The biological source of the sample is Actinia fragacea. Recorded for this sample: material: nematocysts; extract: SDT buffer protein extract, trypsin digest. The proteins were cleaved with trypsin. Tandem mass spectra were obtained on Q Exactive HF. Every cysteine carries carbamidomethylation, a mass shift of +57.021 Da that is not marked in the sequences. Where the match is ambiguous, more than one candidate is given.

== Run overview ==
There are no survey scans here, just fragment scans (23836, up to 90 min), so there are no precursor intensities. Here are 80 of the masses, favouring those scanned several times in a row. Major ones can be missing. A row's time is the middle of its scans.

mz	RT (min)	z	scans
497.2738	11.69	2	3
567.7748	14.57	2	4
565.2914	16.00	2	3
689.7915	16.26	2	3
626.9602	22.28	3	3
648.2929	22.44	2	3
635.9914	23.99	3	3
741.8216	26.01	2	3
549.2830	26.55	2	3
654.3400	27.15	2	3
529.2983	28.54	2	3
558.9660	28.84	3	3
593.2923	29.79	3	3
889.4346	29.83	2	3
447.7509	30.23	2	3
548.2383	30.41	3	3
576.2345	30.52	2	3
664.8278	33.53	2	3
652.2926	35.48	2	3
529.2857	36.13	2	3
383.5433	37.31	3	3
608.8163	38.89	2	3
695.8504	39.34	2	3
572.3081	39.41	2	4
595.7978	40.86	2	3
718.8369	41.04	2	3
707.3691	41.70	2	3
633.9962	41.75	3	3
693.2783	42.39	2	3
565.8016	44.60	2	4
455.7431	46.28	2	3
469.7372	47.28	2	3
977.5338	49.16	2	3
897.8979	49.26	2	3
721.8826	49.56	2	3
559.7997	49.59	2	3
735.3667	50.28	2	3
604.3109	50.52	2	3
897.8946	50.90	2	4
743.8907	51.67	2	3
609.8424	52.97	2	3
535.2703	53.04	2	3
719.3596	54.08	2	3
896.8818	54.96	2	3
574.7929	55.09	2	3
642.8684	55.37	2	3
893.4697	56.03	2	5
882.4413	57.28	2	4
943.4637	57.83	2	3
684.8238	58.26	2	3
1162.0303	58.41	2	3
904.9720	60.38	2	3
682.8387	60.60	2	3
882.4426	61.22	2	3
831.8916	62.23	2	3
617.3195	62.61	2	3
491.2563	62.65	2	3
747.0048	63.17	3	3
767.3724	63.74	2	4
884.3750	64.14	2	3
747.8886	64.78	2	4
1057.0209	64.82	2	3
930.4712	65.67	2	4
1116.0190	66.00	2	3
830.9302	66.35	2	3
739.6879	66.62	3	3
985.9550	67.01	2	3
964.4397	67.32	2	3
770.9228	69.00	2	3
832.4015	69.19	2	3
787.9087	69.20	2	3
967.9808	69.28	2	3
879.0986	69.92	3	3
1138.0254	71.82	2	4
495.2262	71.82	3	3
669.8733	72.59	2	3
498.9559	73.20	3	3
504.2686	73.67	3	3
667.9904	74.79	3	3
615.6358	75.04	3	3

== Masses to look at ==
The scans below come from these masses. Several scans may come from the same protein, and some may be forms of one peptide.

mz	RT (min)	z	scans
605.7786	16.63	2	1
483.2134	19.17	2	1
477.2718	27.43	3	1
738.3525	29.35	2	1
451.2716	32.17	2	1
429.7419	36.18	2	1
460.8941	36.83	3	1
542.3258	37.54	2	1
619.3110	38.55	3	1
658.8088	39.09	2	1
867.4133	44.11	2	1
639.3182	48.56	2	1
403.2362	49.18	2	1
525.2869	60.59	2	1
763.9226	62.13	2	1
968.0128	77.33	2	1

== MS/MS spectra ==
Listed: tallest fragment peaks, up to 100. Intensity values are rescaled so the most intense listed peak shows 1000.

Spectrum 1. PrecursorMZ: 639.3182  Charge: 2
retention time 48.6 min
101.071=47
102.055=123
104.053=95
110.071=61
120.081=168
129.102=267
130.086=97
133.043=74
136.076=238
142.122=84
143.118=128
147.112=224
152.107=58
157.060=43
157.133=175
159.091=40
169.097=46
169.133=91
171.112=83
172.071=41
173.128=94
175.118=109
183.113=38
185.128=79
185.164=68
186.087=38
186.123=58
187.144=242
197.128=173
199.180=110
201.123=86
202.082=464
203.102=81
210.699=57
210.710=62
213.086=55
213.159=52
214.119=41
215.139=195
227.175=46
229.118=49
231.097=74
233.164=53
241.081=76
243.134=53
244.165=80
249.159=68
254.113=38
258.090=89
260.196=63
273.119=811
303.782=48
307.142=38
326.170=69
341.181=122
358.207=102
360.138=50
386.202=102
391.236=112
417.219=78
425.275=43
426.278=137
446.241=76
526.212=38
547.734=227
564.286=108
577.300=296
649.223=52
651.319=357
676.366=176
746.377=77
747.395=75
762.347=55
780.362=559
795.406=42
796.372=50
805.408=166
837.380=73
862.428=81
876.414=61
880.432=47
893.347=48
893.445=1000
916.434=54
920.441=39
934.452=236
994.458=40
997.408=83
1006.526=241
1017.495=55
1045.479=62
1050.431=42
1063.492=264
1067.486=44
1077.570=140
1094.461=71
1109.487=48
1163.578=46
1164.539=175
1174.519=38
Explained peaks: 102.055 is imm(E); 104.053 is imm(M); 129.102 is y1-H2O+; 130.086 is y1-NH3+; 147.112 is y1+; 187.144 is a2+; 197.128 is b2-H2O+; 215.139 is b2+; 260.196 is y2+; 326.170 is b3-H2O+; 360.138 is TEE internal; 391.236 is y3+; 577.300 is y5+; 676.366 is y6+; 805.408 is y7+; 916.434 is y8-H2O+; 934.452 is y8+; 1045.479 is y9-H2O+; 1063.492 is y9+; 1164.539 is y10+
Match: LTEEEVGEMIK, confident

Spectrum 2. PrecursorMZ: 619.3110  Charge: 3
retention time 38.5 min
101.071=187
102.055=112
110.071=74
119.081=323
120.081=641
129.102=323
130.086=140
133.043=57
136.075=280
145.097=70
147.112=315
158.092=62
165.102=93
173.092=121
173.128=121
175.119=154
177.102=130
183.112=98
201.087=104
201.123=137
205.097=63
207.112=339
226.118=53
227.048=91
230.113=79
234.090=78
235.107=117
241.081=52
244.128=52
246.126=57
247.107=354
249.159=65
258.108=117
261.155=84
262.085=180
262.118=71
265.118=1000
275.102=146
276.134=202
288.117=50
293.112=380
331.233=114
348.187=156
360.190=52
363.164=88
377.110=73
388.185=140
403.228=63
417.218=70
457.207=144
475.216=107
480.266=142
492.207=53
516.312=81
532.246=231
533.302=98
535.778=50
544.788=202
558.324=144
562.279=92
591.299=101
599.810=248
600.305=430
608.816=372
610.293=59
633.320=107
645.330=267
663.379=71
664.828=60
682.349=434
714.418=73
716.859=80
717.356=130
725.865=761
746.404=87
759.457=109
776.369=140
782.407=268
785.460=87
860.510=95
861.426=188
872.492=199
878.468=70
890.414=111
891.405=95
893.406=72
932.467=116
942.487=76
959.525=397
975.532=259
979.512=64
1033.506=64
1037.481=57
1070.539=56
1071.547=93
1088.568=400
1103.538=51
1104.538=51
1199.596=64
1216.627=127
Explained peaks: 101.071 is imm(Q); 102.055 is a1+; 120.081 is imm(F); 129.102 is y1-H2O+; 130.086 is y1-NH3+; 136.075 is imm(Y); 147.112 is y1+; 173.128 is LS-CO internal; 183.112 is LS-H2O internal; 201.123 is LS internal; 207.112 is SF-CO internal; 230.113 is QE-CO internal; 235.107 is SF internal; 244.128 is y2-NH3+; 258.108 is QE internal; 261.155 is y2+; 265.118 is a2+; 275.102 is b2-H2O+; 276.134 is FQ internal; 293.112 is b2+; 348.187 is y3+; 363.164 is SFQ internal; 388.185 is b3-H2O+; 475.216 is b4-H2O+; 480.266 is y9++; 492.207 is SFQE internal; 535.778 is y10-H2O++; 544.788 is y10++; 558.324 is y5+; 599.810 is y11-H2O++; 600.305 is y11-NH3++; 608.816 is y11++; 682.349 is y12++; 714.418 is y6+; 716.859 is y13-H2O++; 717.356 is y13-NH3++; 725.865 is y13++; 782.407 is y14++; 785.460 is y7+; 872.492 is y8+; 959.525 is y9+; 1071.547 is y10-NH3+; 1088.568 is y10+; 1199.596 is y11-NH3+; 1216.627 is y11+
Match: EYLSFQESSARPISNK, confident
Likely interfering peptide: EAFNMIDQNR, charge 2, m/z 619.29; its peaks: 175.119 is y1+; 201.087 is b2+; 417.218 is y3+; 532.246 is y4+; 645.330 is y5+; 776.369 is y6+; 890.414 is y7+; 1037.481 is y8+

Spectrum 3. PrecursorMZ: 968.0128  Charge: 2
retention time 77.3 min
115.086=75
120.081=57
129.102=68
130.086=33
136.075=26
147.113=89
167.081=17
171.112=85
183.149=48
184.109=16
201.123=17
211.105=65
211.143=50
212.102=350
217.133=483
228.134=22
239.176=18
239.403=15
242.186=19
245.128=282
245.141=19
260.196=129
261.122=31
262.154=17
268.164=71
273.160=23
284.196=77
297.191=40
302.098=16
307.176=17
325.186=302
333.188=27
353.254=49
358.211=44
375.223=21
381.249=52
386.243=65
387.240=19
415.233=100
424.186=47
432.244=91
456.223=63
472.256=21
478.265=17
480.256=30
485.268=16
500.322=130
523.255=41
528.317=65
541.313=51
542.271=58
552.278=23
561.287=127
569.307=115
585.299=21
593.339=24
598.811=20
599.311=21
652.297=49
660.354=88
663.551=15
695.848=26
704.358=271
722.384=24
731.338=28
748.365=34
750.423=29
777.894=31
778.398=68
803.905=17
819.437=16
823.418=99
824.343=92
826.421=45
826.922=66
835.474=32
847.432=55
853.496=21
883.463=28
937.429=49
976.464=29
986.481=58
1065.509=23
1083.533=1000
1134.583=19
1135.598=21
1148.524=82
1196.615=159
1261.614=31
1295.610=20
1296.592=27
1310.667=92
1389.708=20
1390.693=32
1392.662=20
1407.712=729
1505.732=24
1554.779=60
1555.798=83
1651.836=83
Explained peaks: 120.081 is imm(F); 129.102 is y1-H2O+; 130.086 is y1-NH3+; 136.075 is imm(Y); 147.113 is y1+; 171.112 is b2+; 183.149 is LP-CO internal; 184.109 is PN-CO internal; 211.143 is LP internal; 212.102 is PN internal; 217.133 is PF-CO internal; 228.134 is NL internal; 242.186 is y2-H2O+; 245.128 is PF internal; 260.196 is y2+; 261.122 is PY internal; 268.164 is GLP internal; 284.196 is b3+; 302.098 is EGD internal; 325.186 is PNL internal; 353.254 is a4+; 358.211 is LPF internal; 375.223 is y3+; 381.249 is b4+; 415.233 is GLPF internal; 424.186 is PYY internal; 432.244 is y4+; 456.223 is PFPN internal; 472.256 is FPNL internal; 500.322 is a5+; 523.255 is PYYV internal; 528.317 is b5+; 542.271 is y9++; 561.287 is y5+; 569.307 is PFPNL internal; 585.299 is PNLPY internal; 598.811 is y10++; 599.311 is y10++ iso1; 652.297 is PYYVE internal; 660.354 is y6+; 695.848 is y12-NH3++; 704.358 is y12++; 722.384 is b7-NH3+; 748.365 is PNLPYY internal; 777.894 is y13++; 823.418 is y7+; 826.421 is y14++; 826.922 is y14++ iso1; 835.474 is b8-NH3+; 986.481 is y8+; 1083.533 is y9+; 1196.615 is y10+; 1310.667 is y11+; 1389.708 is y12-H2O+; 1390.693 is y12-NH3+; 1407.712 is y12+; 1554.779 is y13+; 1651.836 is y14+
Match: LGLPFPNLPYYVEGDLK, confident

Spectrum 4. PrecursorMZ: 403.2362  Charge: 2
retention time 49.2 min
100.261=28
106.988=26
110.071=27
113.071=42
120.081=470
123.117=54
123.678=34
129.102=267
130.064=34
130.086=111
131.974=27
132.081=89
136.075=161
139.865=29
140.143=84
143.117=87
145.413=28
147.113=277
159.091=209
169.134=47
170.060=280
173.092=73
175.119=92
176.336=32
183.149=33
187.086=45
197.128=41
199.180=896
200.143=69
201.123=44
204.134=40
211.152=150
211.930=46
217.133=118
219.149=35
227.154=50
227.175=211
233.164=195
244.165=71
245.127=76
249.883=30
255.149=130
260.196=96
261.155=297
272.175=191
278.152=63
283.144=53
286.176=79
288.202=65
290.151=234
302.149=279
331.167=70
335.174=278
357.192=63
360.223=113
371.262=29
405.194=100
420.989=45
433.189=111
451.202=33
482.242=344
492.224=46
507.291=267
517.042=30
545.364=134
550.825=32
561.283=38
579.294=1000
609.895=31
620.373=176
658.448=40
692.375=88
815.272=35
Explained peaks: 120.081 is imm(F); 129.102 is y1-H2O+; 130.086 is y1-NH3+; 147.113 is y1+; 199.180 is a2+; 217.133 is PF-CO internal; 227.175 is b2+; 245.127 is PF internal; 278.152 is y2+; 290.151 is y5++; 302.149 is PFG internal; 335.174 is y3+; 433.189 is PFGM internal; 482.242 is y4+; 579.294 is y5+; 692.375 is y6+
Match: ILPFGMK, confident

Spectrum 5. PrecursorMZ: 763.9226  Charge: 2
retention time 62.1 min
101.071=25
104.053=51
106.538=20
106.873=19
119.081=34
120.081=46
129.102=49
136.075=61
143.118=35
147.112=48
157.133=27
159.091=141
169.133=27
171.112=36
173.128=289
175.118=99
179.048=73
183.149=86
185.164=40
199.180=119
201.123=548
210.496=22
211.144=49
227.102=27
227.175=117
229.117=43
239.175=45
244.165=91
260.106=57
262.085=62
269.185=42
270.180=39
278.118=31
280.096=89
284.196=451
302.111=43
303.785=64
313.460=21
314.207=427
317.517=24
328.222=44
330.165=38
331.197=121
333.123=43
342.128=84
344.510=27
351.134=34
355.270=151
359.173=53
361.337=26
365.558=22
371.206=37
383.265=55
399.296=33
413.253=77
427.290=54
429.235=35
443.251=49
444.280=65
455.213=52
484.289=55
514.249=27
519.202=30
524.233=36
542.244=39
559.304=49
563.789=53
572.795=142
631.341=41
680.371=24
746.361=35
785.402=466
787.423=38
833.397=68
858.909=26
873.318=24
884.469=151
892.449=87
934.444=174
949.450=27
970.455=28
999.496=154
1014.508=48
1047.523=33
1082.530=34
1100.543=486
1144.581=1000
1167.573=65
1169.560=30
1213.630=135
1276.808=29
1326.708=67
Explained peaks: 143.118 is a2+; 171.112 is b2+; 175.118 is y1+; 270.180 is GLV internal; 284.196 is b3+; 355.270 is a4+; 383.265 is b4+; 484.289 is y4-H2O+; 514.249 is PLTSD internal; 563.789 is y10-H2O++; 572.795 is y10++; 631.341 is y5+; 746.361 is y6+; 833.397 is y7+; 934.444 is y8+; 1047.523 is y9+; 1144.581 is y10+
Match: LGLVPLTSDEVVER, confident

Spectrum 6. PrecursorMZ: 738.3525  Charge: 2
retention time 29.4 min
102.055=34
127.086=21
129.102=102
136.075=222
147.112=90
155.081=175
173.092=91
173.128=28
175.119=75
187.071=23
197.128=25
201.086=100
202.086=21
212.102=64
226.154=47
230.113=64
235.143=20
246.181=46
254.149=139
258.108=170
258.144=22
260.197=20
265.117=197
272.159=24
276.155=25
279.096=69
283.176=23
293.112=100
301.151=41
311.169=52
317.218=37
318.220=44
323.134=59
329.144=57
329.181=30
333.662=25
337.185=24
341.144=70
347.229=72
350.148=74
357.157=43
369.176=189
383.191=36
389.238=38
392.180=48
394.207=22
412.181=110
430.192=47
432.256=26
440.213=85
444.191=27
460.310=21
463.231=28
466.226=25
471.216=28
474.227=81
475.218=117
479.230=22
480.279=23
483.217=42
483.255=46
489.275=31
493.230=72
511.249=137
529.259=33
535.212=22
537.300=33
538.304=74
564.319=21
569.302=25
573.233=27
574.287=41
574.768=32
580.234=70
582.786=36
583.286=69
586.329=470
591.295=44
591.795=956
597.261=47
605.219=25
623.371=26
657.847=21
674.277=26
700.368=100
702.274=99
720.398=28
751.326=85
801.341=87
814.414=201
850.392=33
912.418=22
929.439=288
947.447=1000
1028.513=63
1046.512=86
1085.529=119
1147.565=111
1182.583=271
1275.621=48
Explained peaks: 102.055 is imm(E); 129.102 is y1-H2O+; 147.112 is y1+; 173.092 is a2+; 201.086 is b2+; 230.113 is a3+; 246.181 is y2+; 254.149 is ATV-H2O internal; 258.108 is b3+; 272.159 is ATV internal; 301.151 is a4+; 329.144 is b4+; 329.181 is GATV internal; 357.157 is PVC internal; 412.181 is b5-H2O+; 430.192 is b5+; 444.191 is PVCS internal; 474.227 is y8++; 511.249 is b6-H2O+; 529.259 is b6+; 573.233 is PVCSE internal; 574.287 is y10++; 591.295 is y5+; 702.274 is PVCSEE internal; 751.326 is y6+; 850.392 is y7+; 929.439 is y8-H2O+; 947.447 is y8+; 1028.513 is y9-H2O+; 1046.512 is y9+; 1147.565 is y10+; 1275.621 is y12+
Match: AEGATVPVCSEEVK, fairly confident

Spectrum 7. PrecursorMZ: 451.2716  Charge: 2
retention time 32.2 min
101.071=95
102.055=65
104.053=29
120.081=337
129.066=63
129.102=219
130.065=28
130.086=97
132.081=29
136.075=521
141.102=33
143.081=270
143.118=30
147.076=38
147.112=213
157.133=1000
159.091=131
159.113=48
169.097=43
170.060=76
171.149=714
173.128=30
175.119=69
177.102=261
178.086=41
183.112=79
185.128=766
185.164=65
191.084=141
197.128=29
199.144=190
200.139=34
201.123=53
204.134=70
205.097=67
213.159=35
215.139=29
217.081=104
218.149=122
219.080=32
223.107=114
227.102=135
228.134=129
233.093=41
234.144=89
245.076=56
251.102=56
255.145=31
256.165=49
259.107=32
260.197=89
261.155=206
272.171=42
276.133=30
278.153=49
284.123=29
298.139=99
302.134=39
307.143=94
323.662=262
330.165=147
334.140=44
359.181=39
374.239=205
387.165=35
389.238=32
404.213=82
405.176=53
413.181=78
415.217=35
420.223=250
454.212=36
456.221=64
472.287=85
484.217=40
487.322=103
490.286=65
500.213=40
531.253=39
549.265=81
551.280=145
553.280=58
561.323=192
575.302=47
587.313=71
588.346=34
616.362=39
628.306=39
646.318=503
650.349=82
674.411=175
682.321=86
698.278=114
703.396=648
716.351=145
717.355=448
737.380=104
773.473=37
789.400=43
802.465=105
Explained peaks: 102.055 is imm(E); 129.102 is y1-H2O+; 130.086 is y1-NH3+; 147.112 is y1+; 171.149 is a2+; 199.144 is b2+; 204.134 is y2+; 228.134 is LGG internal; 261.155 is y3+; 330.165 is SEI internal; 374.239 is y4+; 415.217 is b4+; 487.322 is y5+; 616.362 is y6+; 703.396 is y7+; 802.465 is y8+
Match: VVSEILGGK, confident

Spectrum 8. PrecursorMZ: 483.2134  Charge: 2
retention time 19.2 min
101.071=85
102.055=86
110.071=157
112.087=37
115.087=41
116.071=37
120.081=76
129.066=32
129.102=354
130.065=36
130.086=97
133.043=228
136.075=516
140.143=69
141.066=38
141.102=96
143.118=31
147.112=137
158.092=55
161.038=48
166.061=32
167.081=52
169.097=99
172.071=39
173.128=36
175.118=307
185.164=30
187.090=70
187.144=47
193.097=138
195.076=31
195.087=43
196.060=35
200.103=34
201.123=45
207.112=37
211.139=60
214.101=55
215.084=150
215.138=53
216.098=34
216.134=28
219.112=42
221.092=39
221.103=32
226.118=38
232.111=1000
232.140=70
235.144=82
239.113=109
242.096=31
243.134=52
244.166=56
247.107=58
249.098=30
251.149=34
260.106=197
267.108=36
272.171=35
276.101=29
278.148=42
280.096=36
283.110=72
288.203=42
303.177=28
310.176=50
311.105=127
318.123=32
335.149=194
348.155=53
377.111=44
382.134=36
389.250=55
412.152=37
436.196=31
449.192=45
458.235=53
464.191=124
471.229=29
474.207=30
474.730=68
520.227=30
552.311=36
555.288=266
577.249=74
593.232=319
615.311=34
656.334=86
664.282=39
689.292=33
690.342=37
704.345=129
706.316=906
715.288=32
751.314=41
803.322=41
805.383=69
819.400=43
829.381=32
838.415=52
Explained peaks: 102.055 is imm(E); 112.087 is imm(R-NH3); 133.043 is a1+; 158.092 is y1-NH3+; 175.118 is y1+; 232.111 is a2+; 242.096 is b2-H2O+; 260.106 is b2+; 318.123 is y2-NH3+; 335.149 is y2+; 464.191 is y3+; 474.207 is precursor-H2O++; 593.232 is y4+; 689.292 is y5-NH3+; 706.316 is y5+; 805.383 is y6+
Match: CVLEECR, confident

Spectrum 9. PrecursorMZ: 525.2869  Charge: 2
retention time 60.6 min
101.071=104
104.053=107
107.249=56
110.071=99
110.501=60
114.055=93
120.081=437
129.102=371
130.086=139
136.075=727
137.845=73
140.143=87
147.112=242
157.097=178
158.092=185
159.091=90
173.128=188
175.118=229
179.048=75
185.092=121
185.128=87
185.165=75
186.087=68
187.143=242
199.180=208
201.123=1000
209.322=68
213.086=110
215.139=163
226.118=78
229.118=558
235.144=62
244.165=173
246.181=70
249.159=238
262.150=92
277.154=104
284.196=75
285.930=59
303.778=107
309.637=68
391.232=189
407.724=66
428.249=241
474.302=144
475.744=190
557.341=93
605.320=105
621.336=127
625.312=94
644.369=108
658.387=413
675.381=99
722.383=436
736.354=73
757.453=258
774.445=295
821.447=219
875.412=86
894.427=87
Explained peaks: 104.053 is imm(M); 158.092 is y1-NH3+; 175.118 is y1+; 201.123 is a2+; 229.118 is b2+; 262.150 is y2+; 474.302 is y4+; 557.341 is y5-CH4SO+; 621.336 is y5+; 658.387 is y6-CH4SO+; 722.383 is y6+; 757.453 is y7-CH4SO+; 821.447 is y7+
Match: DLVTM(ox)VLSR, confident

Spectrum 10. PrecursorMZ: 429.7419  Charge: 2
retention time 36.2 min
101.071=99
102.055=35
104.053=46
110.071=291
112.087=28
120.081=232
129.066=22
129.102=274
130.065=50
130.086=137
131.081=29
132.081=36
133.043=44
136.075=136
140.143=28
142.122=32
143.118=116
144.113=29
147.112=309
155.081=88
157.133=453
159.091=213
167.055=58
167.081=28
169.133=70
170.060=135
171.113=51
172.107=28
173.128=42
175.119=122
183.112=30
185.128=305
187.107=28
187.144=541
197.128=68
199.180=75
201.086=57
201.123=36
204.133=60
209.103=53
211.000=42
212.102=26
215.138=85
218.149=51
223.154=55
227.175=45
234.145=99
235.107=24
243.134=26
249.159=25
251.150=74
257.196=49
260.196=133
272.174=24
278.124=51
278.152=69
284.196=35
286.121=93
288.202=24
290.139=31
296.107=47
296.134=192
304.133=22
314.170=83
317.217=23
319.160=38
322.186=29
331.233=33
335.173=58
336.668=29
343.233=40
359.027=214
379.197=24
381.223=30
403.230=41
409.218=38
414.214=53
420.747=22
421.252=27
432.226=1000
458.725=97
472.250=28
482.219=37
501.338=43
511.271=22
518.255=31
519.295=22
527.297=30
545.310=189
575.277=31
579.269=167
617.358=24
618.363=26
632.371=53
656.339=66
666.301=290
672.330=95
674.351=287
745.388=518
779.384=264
Explained peaks: 102.055 is imm(E); 104.053 is imm(M); 129.102 is y1-H2O+; 130.086 is y1-NH3+; 147.112 is y1+; 157.133 is a2+; 185.128 is b2+; 278.152 is y2+; 286.121 is PGM internal; 314.170 is b3+; 335.173 is y3+; 414.214 is y4-H2O+; 432.226 is y4+; 545.310 is y5+; 656.339 is y6-H2O+; 674.351 is y6+; 745.388 is y7+
Match: IAELPGMK, confident
Likely interfering peptide: TLSAHLSPCFR, charge 3, m/z 430.22; its peaks: 175.119 is y1+; 215.138 is b2+; 322.186 is y2+; 482.219 is y3+; 579.269 is y4+; 666.301 is y5+; 779.384 is y6+

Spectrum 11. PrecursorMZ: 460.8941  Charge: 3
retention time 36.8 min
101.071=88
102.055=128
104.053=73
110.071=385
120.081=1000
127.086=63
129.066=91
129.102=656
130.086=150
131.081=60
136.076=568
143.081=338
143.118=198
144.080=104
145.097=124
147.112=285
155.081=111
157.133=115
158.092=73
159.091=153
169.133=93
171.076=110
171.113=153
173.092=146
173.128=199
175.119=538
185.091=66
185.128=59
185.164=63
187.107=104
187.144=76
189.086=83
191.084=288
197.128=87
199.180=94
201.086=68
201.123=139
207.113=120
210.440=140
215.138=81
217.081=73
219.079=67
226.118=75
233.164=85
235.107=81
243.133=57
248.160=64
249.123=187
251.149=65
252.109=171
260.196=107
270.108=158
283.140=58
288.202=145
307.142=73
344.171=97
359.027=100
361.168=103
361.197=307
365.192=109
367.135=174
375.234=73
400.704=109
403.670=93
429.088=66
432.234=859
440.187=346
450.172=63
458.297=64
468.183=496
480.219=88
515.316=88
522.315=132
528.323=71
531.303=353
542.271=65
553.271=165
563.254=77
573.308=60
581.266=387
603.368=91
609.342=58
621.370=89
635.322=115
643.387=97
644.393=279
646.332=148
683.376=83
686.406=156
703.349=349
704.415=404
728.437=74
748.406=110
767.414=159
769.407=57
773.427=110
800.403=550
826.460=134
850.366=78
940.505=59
Explained peaks: 110.071 is imm(H); 158.092 is y1-NH3+; 159.091 is imm(W); 175.119 is y1+; 189.086 is a2+; 217.081 is b2+; 270.108 is PGD internal; 344.171 is y2-NH3+; 361.197 is y2+; 365.192 is NHI internal; 367.135 is DNH internal; 400.704 is y7++; 432.234 is y3+; 440.187 is a4+; 450.172 is b4-H2O+; 468.183 is b4+; 480.219 is DNHI internal; 531.303 is y4+; 553.271 is a5+; 563.254 is b5-H2O+; 581.266 is b5+; 646.332 is y5+; 703.349 is y6+; 800.403 is y7+; 850.366 is b8+
Match: TDNHIPGDVAWR, confident

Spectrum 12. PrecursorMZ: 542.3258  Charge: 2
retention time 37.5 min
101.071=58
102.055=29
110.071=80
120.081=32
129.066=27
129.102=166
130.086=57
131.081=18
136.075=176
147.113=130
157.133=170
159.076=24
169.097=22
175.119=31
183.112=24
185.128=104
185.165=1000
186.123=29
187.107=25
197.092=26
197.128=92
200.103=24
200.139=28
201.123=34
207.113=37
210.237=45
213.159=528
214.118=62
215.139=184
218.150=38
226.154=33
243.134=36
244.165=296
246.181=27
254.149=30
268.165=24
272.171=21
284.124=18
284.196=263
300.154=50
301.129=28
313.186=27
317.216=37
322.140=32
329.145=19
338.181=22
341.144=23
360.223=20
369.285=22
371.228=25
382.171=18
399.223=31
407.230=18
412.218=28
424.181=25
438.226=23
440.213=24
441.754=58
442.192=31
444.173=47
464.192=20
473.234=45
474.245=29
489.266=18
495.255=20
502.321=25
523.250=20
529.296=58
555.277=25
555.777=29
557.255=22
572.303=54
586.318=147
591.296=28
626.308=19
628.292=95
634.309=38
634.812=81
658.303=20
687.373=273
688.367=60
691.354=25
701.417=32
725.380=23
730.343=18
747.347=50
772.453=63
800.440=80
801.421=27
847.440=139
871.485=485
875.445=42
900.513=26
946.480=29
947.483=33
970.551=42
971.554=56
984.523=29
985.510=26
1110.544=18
Explained peaks: nothing assigned
Match: none found

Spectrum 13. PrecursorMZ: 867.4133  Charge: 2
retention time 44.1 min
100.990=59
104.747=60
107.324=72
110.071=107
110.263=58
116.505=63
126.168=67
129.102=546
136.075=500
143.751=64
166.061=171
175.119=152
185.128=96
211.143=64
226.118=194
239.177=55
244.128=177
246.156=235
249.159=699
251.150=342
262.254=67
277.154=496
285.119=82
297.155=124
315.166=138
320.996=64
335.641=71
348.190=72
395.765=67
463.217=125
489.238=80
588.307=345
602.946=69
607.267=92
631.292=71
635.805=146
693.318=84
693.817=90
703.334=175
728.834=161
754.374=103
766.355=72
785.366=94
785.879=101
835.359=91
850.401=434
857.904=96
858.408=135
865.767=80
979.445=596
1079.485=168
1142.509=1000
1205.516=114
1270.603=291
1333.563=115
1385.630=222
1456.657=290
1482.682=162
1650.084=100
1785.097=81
Explained peaks: nothing assigned
Match: none found

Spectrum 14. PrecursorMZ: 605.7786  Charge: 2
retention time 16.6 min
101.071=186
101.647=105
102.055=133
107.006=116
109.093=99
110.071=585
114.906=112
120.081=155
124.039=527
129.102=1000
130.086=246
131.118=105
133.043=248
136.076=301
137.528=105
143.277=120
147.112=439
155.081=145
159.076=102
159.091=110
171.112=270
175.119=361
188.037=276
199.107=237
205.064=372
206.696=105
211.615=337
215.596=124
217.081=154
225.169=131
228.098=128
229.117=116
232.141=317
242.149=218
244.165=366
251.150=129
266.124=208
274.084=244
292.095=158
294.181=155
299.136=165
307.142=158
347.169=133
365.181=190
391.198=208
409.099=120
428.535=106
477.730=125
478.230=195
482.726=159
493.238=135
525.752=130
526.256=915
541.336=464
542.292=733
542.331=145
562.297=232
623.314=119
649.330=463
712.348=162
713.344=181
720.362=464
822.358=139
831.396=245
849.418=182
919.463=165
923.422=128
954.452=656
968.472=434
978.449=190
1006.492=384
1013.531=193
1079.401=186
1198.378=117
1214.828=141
Explained peaks: 101.071 is imm(Q); 120.081 is imm(F); 129.102 is y1-H2O+; 130.086 is y1-NH3+; 147.112 is y1+; 205.064 is b2+; 228.098 is b3-CH4SO+; 274.084 is b3-H2O+; 292.095 is b3+; 294.181 is y2+; 299.136 is b4-CH4SO+; 391.198 is y3-NH3+; 562.297 is y5+; 649.330 is y6+; 720.362 is y7+; 831.396 is y8-NH3+; 919.463 is y9+; 1006.492 is y10+
Match: GM(ox)SAQASGPNFK, confident

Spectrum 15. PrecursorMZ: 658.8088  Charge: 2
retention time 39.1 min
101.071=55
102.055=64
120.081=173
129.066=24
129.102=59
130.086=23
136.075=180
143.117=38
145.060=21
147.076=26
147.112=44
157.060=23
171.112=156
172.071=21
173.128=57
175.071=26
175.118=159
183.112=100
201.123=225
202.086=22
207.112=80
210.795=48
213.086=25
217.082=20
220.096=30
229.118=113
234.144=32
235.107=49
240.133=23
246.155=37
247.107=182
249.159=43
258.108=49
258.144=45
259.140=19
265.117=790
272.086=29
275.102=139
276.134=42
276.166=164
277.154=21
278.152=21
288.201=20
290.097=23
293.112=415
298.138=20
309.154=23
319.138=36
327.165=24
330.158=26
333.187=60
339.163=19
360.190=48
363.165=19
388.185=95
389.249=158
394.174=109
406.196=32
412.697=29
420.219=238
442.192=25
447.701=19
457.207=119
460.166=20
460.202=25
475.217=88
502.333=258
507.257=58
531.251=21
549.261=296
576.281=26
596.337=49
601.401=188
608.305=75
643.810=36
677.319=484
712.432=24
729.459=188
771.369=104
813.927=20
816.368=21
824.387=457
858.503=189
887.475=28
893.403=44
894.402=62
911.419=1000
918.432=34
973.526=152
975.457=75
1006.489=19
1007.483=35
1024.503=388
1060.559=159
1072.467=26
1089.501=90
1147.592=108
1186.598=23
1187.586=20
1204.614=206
Against scan 2, this peptide measures about 539.31 Da lighter. Shared peaks include that scan's b2+. Shifted by that mass: scan 2's y7+ to 246.155 (y2+ here), y8+ to 333.187 (y3+ here), y9+ to 420.219 (y4+ here), y10+ to 549.261 (y5+ here), y11+ to 677.319 (y6+ here).
Explained peaks: 101.071 is imm(Q); 102.055 is a1+; 120.081 is imm(F); 136.075 is imm(Y); 147.076 is SS-CO internal; 157.060 is SS-H2O internal; 173.128 is LS-CO internal; 175.071 is SS internal; 175.118 is y1+; 183.112 is LS-H2O internal; 201.123 is LS internal; 207.112 is SF-CO internal; 217.082 is ES internal; 235.107 is SF internal; 246.155 is y2+; 249.159 is YL-CO internal; 258.108 is QE internal; 265.117 is a2+; 275.102 is b2-H2O+; 276.134 is FQ internal; 277.154 is YL internal; 293.112 is b2+; 330.158 is y6-H2O++; 333.187 is y3+; 339.163 is y6++; 363.165 is SFQ internal; 388.185 is b3-H2O+; 406.196 is b3+; 412.697 is y7++; 420.219 is y4+; 447.701 is y8-NH3++; 475.217 is b4-H2O+; 531.251 is y5-H2O+; 549.261 is y5+; 677.319 is y6+; 824.387 is y7+; 893.403 is y8-H2O+; 911.419 is y8+; 1006.489 is y9-H2O+; 1007.483 is y9-NH3+; 1024.503 is y9+
Match: EYLSFQESSAR, confident

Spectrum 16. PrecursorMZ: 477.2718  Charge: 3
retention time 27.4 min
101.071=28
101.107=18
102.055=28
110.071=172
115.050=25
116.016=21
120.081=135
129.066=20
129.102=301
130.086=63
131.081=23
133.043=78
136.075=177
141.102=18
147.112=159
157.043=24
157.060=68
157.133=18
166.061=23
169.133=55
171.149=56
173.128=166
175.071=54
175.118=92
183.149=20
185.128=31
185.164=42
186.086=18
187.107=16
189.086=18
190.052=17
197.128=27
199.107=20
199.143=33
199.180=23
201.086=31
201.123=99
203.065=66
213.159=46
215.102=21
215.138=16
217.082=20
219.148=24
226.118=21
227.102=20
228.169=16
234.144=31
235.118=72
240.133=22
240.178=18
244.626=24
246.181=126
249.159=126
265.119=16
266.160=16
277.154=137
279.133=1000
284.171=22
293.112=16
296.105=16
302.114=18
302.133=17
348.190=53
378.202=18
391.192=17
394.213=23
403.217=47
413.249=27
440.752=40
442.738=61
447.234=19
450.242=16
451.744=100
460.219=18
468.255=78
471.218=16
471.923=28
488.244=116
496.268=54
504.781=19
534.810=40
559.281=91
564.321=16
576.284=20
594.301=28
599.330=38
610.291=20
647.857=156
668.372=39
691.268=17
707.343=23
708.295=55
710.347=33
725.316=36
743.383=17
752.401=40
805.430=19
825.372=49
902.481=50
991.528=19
Explained peaks: nothing assigned
Match: no peptide assigned

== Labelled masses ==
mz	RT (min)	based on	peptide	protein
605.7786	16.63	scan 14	GM(ox)SAQASGPNFK	Alanine--tRNA ligase (A0A6P8IFK1)
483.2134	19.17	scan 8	CVLEECR	V-type proton ATPase subunit E-like (A0A6P8IBP6)
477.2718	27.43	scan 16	unknown	-
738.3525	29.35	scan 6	AEGATVPVCSEEVK	Glycine amidinotransferase (A0A6P8IS16)
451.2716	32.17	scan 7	VVSEILGGK	Alanine--tRNA ligase (A0A6P8IFK1)
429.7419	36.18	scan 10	IAELPGMK	glutathione transferase (A0A6P8IZ88)
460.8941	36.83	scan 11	TDNHIPGDVAWR	Alanine--tRNA ligase (A0A6P8IFK1)
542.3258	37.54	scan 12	unknown	-
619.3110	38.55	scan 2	EYLSFQESSARPISNK	glutathione transferase (A0A6P8IZ88)
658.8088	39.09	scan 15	EYLSFQESSAR	glutathione transferase (A0A6P8IZ88)
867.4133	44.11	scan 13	unknown	-
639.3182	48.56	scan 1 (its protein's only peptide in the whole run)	LTEEEVGEMIK	Calmodulin-like (A0A6P8IVY9) (rests on one peptide)
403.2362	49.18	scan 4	ILPFGMK	Alanine--tRNA ligase (A0A6P8IFK1)
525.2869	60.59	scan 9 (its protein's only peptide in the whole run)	DLVTM(ox)VLSR	AP complex subunit sigma (A0A6P8HVN3) (rests on one peptide)
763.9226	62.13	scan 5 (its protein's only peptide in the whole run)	LGLVPLTSDEVVER	DNA-directed RNA polymerase II subunit RPB3 (A0A6P8HZN1) (rests on one peptide)
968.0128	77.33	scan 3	LGLPFPNLPYYVEGDLK	glutathione transferase (A0A6P8IZ88)

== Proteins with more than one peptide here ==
- Scans 2, 3, 10 and 15: 4 peptides of glutathione transferase (LOC116306842, A0A6P8IZ88, Actinia tenebrosa). These scans cover residues 54-70 and 190-213 of its 227 residues.
- Scans 4, 7, 11 and 14: 4 peptides of Alanine--tRNA ligase (LOC116300691, A0A6P8IFK1, Actinia tenebrosa). These scans cover residues 197-203, 432-443, 953-961 and 966-977 of its 996 residues.